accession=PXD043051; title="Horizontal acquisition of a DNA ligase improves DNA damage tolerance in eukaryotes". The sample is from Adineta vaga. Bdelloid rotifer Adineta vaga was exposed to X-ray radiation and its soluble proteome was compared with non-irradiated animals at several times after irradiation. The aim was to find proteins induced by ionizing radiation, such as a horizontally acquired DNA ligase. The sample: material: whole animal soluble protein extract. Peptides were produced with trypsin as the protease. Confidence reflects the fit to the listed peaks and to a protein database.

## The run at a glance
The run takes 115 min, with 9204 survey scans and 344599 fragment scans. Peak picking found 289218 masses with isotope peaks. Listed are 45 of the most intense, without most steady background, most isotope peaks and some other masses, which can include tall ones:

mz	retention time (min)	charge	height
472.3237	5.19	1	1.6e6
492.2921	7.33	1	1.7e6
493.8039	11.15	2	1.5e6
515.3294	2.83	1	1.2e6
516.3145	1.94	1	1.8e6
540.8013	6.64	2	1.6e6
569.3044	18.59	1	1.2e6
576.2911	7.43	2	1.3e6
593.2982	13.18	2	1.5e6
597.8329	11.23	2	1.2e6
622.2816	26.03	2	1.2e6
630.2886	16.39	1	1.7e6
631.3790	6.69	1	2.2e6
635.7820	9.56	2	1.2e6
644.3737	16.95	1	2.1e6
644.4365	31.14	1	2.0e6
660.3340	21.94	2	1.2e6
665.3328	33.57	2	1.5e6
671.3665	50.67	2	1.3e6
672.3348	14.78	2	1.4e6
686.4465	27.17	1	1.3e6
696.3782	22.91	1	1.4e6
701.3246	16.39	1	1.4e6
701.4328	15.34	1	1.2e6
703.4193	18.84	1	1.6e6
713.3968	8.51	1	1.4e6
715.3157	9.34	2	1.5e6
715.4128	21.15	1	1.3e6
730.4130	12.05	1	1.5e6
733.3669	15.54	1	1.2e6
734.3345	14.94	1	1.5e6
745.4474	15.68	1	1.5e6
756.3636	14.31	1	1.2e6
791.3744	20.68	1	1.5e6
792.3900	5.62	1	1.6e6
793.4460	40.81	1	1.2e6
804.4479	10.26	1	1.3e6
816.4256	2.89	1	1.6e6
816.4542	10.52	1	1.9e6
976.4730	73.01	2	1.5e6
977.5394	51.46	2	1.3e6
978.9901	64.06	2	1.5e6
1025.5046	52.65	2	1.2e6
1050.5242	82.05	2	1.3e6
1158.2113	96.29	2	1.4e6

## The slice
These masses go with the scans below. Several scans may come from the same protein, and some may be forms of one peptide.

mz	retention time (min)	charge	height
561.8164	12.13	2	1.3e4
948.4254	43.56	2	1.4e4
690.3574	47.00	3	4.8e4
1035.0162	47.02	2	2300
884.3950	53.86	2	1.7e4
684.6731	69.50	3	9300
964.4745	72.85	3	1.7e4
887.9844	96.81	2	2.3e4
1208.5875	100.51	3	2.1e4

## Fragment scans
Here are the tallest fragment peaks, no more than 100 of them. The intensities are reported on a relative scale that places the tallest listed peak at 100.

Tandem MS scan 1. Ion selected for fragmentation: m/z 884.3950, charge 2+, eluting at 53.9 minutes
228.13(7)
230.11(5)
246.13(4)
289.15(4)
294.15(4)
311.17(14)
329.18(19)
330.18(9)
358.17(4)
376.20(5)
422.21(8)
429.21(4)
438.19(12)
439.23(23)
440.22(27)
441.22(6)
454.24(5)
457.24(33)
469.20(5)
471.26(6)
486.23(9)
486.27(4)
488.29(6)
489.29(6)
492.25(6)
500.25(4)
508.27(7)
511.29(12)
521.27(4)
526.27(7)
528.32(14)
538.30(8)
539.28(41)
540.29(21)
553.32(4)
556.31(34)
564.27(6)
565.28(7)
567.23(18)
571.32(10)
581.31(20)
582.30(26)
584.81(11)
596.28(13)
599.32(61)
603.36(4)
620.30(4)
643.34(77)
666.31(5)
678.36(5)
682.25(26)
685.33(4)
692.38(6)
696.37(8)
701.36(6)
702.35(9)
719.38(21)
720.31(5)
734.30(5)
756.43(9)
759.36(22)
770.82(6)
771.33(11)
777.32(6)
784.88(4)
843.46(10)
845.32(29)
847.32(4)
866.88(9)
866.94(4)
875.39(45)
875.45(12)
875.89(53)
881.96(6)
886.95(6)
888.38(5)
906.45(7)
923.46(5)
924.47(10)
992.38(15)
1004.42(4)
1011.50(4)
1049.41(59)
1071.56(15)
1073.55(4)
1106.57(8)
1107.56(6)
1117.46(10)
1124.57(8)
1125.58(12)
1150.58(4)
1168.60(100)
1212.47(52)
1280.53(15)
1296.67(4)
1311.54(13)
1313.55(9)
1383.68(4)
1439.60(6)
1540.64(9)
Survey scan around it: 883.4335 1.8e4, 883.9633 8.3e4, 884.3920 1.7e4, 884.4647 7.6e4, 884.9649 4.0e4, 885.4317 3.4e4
Possible peptides:
1. QVTQVYGFYDEC[+57.0215]MK: confident
Protein: Serine/threonine-protein phosphatase (BJG266_LOCUS1110, A0A813N3T3, Adineta steineri)
Matched peaks:
ion	m/z
b2	228.13
TQ internal	230.11
b3-18	311.17
b3	329.18
y3	438.19
b4-18	439.23
b4-17	440.22
b4	457.24
TQVY internal	492.25
a5	528.32
b5-18	538.30
b5-17	539.28
b5	556.31
y4	567.23
y5	682.25
b6-18	701.36
b6-17	702.35
b6	719.38
y11^2+	720.31
y12^2+	770.82
y12^2+ iso1	771.33
y6	845.32
prec-18^2+	875.39
prec-17^2+	875.89
b8-17	906.45
b8	923.46
y7	992.38
y8	1049.41
y9	1212.47
y10	1311.54
y11	1439.60
y12	1540.64
Further peaks fit a co-eluting peptide: LVSWYDNEYGYSNR/2 at m/z 883.40, with y3 376.20, b4 486.27, y5 596.28, y7 888.38, y9 1117.46, y10 1280.53

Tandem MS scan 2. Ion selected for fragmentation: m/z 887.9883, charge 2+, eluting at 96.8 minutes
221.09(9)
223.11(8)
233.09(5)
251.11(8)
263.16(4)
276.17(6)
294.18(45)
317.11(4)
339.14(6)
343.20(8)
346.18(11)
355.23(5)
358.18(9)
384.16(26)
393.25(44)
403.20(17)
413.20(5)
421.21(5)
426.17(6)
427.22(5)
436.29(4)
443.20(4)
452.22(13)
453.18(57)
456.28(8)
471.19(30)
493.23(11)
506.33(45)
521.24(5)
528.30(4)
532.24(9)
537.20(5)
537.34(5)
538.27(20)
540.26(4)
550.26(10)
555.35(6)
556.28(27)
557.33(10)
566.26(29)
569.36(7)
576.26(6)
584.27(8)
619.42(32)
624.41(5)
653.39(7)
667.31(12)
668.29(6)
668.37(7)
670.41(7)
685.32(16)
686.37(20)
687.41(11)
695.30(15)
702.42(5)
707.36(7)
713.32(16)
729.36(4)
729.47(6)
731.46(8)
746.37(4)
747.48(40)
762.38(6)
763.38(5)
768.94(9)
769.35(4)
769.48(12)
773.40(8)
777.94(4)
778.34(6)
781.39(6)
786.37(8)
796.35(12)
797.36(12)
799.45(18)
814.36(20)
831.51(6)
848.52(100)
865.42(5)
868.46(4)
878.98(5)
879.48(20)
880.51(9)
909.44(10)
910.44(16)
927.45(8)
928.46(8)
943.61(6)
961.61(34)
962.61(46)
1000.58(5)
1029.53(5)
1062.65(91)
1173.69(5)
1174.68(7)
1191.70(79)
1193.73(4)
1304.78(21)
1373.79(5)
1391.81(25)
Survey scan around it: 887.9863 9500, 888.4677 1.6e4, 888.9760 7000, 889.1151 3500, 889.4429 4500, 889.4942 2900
Possible peptides:
1. GYYSLETLTQLLVFK: confident
Protein: Serine/threonine-protein phosphatase (BJG266_LOCUS1110, A0A813N3T3, Adineta steineri)
Matched peaks:
ion	m/z
b2	221.09
y2	294.18
LTQ internal	343.20
QLL internal	355.23
b3	384.16
y3	393.25
b4-18	453.18
LTQL internal	456.28
b4	471.19
YSLE internal	493.23
y4	506.33
a5	556.28
b5-18	566.26
b5	584.27
y5	619.42
a6	685.32
y12-18^2+	687.41
b6-18	695.30
b6	713.32
y6	747.48
y13-18^2+	768.94
y13^2+	777.94
a7	786.37
b7-18	796.35
b7	814.36
y7	848.52
prec-18^2+	878.98
b8-18	909.44
b8	927.45
b8 iso1	928.46
y8-18	943.61
y8	961.61
y9	1062.65
y10-18	1173.69
y10-17	1174.68
y10	1191.70
y11	1304.78
y12-18	1373.79
y12	1391.81

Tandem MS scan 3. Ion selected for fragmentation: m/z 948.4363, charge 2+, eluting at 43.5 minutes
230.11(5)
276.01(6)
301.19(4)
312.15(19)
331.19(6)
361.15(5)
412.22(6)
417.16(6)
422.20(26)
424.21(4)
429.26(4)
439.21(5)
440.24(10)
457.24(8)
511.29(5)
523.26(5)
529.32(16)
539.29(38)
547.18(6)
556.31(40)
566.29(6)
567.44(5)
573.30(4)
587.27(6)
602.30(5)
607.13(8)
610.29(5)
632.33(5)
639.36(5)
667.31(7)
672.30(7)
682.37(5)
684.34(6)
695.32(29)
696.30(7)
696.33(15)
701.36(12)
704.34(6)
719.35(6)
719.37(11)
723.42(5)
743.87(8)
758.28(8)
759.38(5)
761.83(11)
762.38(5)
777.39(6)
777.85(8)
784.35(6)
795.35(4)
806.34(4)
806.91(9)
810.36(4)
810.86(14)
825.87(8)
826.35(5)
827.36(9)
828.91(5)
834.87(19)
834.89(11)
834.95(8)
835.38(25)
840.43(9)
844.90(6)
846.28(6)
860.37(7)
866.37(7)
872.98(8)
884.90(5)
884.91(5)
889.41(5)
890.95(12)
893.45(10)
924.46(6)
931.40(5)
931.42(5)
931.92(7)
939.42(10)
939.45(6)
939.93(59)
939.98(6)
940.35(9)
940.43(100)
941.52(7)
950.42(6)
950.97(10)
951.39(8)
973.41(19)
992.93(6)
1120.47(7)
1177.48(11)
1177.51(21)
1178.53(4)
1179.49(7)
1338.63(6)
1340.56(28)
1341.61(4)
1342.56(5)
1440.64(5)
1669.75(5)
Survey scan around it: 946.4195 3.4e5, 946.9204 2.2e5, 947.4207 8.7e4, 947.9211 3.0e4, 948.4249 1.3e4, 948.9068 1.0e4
Compared with scan 1, this peptide measures about 128.08 Da heavier. Recurring here: that scan's b4, b5 and b6. Moved by the same mass: scan 1's y4 to 695.32 (y5 here), y6 to 973.41 (y7 here), y7 to 1120.47 (y8 here), y8 to 1177.51 (y9 here), y9 to 1340.56 (y10 here).
Possible peptides:
1. QVTQVYGFYDEC[+57.0215]MKK: confident
Protein: Serine/threonine-protein phosphatase (BJG266_LOCUS1110, A0A813N3T3, Adineta steineri)
Matched peaks:
ion	m/z
a3	301.19
b3-17	312.15
b4	457.24
b5-17	539.29
b5	556.31
y4	566.29
y5	695.32
b6-18	701.36
b6	719.37
y12^2+	784.35
y6	810.36
y13-18^2+	825.87
y13-17^2+	826.35
y13^2+	834.87
y13^2+ iso1	835.38
b14-18^2+	866.37
prec-18^2+	939.42
prec-17^2+	939.93
prec-17^2+ iso1	940.43
y7	973.41
y8	1120.47
y9	1177.51
y10	1340.56

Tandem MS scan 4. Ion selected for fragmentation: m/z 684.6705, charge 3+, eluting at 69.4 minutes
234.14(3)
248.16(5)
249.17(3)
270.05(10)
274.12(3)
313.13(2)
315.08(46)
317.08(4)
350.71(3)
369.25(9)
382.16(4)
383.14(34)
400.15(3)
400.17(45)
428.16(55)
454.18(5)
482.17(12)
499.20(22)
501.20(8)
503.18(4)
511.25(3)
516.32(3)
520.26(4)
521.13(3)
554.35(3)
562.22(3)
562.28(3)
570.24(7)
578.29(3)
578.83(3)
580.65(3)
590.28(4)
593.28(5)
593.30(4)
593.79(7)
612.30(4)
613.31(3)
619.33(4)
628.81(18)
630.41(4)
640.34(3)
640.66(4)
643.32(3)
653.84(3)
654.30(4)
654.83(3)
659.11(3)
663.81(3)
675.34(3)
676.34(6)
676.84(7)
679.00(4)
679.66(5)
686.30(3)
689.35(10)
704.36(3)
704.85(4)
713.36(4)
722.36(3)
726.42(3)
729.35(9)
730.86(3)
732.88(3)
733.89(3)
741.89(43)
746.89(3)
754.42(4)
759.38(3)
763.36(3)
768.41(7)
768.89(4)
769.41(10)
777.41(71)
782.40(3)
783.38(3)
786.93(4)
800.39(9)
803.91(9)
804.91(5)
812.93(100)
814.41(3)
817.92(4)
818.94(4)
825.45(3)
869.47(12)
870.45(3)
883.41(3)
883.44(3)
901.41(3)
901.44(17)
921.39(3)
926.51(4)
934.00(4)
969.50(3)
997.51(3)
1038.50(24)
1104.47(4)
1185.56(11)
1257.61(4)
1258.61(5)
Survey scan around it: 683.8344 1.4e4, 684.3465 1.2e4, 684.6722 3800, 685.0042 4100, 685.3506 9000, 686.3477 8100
Possible peptides:
1. C[+39.9949]GNIAAILAFHTATNHETK: leaning
Protein: Serine/threonine-protein phosphatase (BJG266_LOCUS1110, A0A813N3T3, Adineta steineri), if the peptide is right
Matched peaks:
ion	m/z
y2	248.16
b3	315.08
IAAI internal	369.25
a4	400.17
b4	428.16
b5-17	482.17
b5	499.20
b6	570.24
y10^2+	593.28
y10^2+ iso1	593.79
y11^2+	628.81
y12-18^2+	676.34
y12-17^2+	676.84
prec-17^3+	679.00
y6	729.35
y13-18^2+	732.88
y13^2+	741.89
y14-18^2+	768.41
y14-17^2+	768.89
y14^2+	777.41
y7	800.39
y15-18^2+	803.91
y15^2+	812.93
y16^2+	869.47
y8-18	883.44
y8	901.44
y17^2+	926.51
y9	1038.50
y10	1185.56

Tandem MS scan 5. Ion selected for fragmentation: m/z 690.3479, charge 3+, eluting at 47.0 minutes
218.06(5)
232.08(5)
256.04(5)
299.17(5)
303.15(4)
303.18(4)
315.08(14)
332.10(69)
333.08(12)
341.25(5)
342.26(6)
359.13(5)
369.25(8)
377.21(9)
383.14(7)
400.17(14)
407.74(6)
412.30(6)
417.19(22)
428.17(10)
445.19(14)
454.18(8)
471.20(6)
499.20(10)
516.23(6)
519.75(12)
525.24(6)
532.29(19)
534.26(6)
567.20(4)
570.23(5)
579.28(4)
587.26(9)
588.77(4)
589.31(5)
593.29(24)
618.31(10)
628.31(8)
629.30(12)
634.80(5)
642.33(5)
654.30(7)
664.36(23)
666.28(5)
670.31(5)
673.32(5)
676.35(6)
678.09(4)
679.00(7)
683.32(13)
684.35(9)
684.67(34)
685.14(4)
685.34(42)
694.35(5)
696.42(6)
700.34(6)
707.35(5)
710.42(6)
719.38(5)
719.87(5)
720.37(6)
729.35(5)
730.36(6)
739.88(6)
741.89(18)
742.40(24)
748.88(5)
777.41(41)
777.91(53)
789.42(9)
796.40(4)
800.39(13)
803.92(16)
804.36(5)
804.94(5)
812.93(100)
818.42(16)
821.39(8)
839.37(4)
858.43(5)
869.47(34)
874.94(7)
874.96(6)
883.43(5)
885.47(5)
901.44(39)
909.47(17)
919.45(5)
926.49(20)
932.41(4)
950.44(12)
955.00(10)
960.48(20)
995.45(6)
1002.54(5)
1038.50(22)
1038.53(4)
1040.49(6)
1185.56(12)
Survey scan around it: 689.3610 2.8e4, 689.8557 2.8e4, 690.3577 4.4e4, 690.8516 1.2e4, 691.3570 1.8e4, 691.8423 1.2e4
Possible peptides:
1. C[+57.0215]GNIAAILAFHTATNHETK: confident
Protein: Serine/threonine-protein phosphatase (BJG266_LOCUS1110, A0A813N3T3, Adineta steineri)
Matched peaks:
ion	m/z
b2	218.06
NIA internal	299.17
b3-17	315.08
b3	332.10
IAAI internal	369.25
y3	377.21
a4	417.19
b4	445.19
b5-17	499.20
b5	516.23
y9^2+	519.75
b6-17	570.23
b6	587.26
y10^2+	593.29
y5	628.31
y12-18^2+	676.35
b7-17	683.32
prec-18^3+	684.35
prec-17^3+	684.67
y12^2+	685.34
b7	700.34
y6	729.35
y13^2+	741.89
y13^2+ iso1	742.40
y14^2+	777.41
y14^2+ iso1	777.91
b8-17	796.40
y7	800.39
y15-18^2+	803.92
y15^2+	812.93
y16^2+	869.47
y8-18	883.43
y8	901.44
y17^2+	926.49
y18^2+	955.00
y9	1038.50
y10	1185.56

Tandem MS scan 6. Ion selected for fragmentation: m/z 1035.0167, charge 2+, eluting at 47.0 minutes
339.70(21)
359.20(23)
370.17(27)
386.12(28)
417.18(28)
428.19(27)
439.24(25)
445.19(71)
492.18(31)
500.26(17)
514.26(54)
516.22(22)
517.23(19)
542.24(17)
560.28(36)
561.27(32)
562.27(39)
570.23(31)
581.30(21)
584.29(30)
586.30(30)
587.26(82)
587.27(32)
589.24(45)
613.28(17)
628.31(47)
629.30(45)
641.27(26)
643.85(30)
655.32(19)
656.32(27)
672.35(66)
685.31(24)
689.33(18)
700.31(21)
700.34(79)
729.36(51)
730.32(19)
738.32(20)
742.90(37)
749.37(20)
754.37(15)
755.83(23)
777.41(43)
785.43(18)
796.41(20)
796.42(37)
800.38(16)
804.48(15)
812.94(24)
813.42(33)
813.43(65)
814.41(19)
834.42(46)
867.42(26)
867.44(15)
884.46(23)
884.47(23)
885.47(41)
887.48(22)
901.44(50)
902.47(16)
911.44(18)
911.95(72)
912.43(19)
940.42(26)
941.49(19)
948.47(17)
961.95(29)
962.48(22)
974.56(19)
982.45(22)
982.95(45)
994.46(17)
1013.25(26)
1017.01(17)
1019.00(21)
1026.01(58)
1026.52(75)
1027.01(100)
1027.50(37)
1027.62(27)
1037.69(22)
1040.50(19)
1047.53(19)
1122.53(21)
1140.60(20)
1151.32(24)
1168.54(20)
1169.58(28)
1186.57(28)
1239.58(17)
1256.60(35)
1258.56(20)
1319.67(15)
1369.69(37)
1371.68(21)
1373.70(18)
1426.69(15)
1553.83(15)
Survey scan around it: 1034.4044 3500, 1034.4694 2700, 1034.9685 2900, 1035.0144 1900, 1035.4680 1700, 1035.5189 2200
Same neutral mass as scan 5, in a different charge state and at about the same time. Shared peaks include that scan's b6, b7, y5, y6, y7, y8, y14^2+ and y15^2+.
Possible peptides:
1. C[+57.0215]GNIAAILAFHTATNHETK: confident
Protein: Serine/threonine-protein phosphatase (BJG266_LOCUS1110, A0A813N3T3, Adineta steineri)
Matched peaks:
ion	m/z
y3-18	359.20
b4	445.19
y4	514.26
b5	516.22
b6-17	570.23
y10-18^2+	584.29
b6	587.26
y5	628.31
a7	672.35
b7	700.34
y6	729.36
y14^2+	777.41
b8-17	796.41
y7	800.38
y15^2+	812.94
b8	813.43
b9-17	867.44
b9	884.47
y8	901.44
b17^2+	911.44
b18^2+	961.95
prec-18^2+	1026.01
y10-17	1168.54
y11-17	1239.58
y11	1256.60
y12	1369.69
y14	1553.83

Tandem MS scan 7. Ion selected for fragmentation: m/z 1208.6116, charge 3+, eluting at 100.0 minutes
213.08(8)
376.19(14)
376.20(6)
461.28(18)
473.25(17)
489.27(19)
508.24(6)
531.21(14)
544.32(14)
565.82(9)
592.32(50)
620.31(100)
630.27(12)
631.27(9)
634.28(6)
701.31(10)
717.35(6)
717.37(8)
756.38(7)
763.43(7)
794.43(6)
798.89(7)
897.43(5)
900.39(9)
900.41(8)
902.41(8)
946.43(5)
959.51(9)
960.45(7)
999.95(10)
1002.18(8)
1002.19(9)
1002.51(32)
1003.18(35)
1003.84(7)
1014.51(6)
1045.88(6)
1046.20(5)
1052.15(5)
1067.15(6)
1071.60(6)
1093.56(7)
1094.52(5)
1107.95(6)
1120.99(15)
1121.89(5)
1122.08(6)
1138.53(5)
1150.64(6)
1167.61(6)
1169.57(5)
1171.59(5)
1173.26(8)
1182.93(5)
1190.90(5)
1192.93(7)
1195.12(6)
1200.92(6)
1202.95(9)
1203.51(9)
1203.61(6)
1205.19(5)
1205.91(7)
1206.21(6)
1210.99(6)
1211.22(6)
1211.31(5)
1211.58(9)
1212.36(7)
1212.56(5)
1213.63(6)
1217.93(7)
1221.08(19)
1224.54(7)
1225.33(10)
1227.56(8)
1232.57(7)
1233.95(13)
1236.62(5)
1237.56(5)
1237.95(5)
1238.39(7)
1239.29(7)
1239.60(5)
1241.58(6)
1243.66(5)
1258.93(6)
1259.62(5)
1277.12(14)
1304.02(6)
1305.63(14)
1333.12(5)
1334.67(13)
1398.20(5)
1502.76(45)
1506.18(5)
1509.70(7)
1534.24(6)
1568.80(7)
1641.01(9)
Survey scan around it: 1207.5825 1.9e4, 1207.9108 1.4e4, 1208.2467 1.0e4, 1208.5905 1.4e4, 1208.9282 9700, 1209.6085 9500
Possible peptides:
1. LFDLMPIGALIDNEVLC[+57.0215]IHGGLSPDIGTIDQMR: tentative
Protein: Serine/threonine-protein phosphatase (BJG266_LOCUS1110, A0A813N3T3, Adineta steineri), if the peptide is right
Matched peaks:
ion	m/z
b3	376.19
a4	461.28
b4	489.27
a5	592.32
b5	620.31
b6	717.37
y15^2+	798.89
b10	1071.60
prec-17^3+	1202.95
y22-18^2+	1211.58
y11	1232.57
y23^2+	1277.12
y28^2+	1502.76

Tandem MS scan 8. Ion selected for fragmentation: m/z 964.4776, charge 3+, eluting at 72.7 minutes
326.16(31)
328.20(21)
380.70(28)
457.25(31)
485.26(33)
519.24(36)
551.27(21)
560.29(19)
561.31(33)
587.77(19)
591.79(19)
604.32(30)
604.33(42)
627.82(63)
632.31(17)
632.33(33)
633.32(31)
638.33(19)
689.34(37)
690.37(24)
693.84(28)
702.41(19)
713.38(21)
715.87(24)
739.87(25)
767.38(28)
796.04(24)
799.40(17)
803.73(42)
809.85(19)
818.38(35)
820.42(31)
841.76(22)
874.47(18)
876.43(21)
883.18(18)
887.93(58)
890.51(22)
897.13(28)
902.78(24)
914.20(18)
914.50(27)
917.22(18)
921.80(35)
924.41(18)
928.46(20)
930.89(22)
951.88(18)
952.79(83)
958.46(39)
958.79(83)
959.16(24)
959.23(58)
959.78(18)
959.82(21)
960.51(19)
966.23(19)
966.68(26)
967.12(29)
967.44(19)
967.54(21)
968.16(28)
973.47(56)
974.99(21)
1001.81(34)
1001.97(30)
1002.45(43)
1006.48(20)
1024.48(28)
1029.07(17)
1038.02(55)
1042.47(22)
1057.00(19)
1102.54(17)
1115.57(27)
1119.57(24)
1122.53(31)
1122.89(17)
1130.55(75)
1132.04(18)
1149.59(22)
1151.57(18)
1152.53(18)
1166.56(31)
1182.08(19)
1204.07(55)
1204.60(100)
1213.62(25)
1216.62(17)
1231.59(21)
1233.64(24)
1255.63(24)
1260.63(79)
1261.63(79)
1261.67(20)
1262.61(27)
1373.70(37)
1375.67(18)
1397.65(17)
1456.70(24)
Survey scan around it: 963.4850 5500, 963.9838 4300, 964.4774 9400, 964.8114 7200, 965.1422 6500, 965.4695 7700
Possible peptides:
1. GAGWLFGEKPTSQFMHNNQLSLIC[+57.0215]R: confident
Protein: Serine/threonine-protein phosphatase (BJG266_LOCUS1110, A0A813N3T3, Adineta steineri)
Matched peaks:
ion	m/z
a5	457.25
b5	485.26
y4	561.31
y10^2+	627.82
b6	632.31
b7	689.34
b8	818.38
b16^2+	887.93
y22^3+	902.78
b9-18	928.46
prec-18^3+	958.46
prec-17^3+	958.79
y16^2+	973.47
b18^2+	1001.97
b19-18^2+	1057.00
b20^2+	1122.53
y19^2+	1130.55
y20^2+	1204.07
b12-18	1213.62
b12	1231.59
y21^2+	1260.63

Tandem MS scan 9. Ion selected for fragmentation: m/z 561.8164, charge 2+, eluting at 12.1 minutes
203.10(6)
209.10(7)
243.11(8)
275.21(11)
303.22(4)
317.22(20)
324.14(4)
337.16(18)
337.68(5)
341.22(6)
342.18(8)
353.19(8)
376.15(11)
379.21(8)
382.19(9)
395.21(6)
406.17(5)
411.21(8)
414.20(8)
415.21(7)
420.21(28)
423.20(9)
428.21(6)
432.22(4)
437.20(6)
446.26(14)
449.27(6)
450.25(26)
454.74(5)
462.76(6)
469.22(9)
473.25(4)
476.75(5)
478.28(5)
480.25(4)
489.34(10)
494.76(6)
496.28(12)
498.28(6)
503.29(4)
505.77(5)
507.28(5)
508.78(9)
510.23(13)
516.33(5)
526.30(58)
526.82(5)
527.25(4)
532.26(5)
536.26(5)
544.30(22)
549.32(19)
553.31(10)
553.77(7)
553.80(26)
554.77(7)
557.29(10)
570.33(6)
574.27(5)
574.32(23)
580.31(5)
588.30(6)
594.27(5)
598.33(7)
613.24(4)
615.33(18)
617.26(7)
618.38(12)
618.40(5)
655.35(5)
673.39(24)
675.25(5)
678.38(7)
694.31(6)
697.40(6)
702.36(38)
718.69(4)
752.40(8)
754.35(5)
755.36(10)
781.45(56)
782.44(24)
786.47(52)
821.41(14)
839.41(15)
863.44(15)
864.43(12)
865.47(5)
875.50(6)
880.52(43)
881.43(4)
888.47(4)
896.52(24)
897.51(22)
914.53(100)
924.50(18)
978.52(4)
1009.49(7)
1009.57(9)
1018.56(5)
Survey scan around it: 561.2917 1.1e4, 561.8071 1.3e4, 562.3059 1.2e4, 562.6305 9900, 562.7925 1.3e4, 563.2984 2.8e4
Possible peptides:
1. AHQLVQEGIK: confident
Protein: Serine/threonine-protein phosphatase (BJG266_LOCUS1110, A0A813N3T3, Adineta steineri)
Matched peaks:
ion	m/z
b2	209.10
y3	317.22
b3	337.16
HQL internal	379.21
b7-17^2+	395.21
VQEG internal	414.20
b8^2+	432.22
y4	446.26
b4	450.25
HQLV internal	478.28
b9-17^2+	480.25
y9^2+	526.30
b5	549.32
prec-17^2+	553.31
y5-17	557.29
y5	574.32
y6	673.39
y7	786.47
b8	863.44
y8-18	896.52
y8-17	897.51
y8	914.53
Further peaks fit a co-eluting peptide: DGIHSPFHSK/2 at m/z 562.78, with b4 423.20, b5 510.23, y5 615.33, y6 702.36, b7 754.35, y7 839.41

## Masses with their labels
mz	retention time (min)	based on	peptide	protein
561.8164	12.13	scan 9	AHQLVQEGIK	Serine/threonine-protein phosphatase (A0A813N3T3)
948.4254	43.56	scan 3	QVTQVYGFYDEC[+57.0215]MKK	Serine/threonine-protein phosphatase (A0A813N3T3)
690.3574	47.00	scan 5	C[+57.0215]GNIAAILAFHTATNHETK	Serine/threonine-protein phosphatase (A0A813N3T3)
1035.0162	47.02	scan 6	C[+57.0215]GNIAAILAFHTATNHETK	Serine/threonine-protein phosphatase (A0A813N3T3)
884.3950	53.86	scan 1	QVTQVYGFYDEC[+57.0215]MK	Serine/threonine-protein phosphatase (A0A813N3T3)
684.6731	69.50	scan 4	C[+39.9949]GNIAAILAFHTATNHETK (uncertain)	Serine/threonine-protein phosphatase (A0A813N3T3), if the peptide is right
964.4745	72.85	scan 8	GAGWLFGEKPTSQFMHNNQLSLIC[+57.0215]R	Serine/threonine-protein phosphatase (A0A813N3T3)
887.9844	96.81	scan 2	GYYSLETLTQLLVFK	Serine/threonine-protein phosphatase (A0A813N3T3)
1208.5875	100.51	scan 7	LFDLMPIGALIDNEVLC[+57.0215]IHGGLSPDIGTIDQMR (uncertain)	Serine/threonine-protein phosphatase (A0A813N3T3), if the peptide is right

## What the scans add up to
- Scans 1, 2, 3, 5, 6, 8 and 9: 6 peptides of Serine/threonine-protein phosphatase (BJG266_LOCUS1110, A0A813N3T3, Adineta steineri). These scans cover residues 93-107, 125-139, 218-252 and 272-290 of its 312 residues. Scans 4 and 7 may belong here too.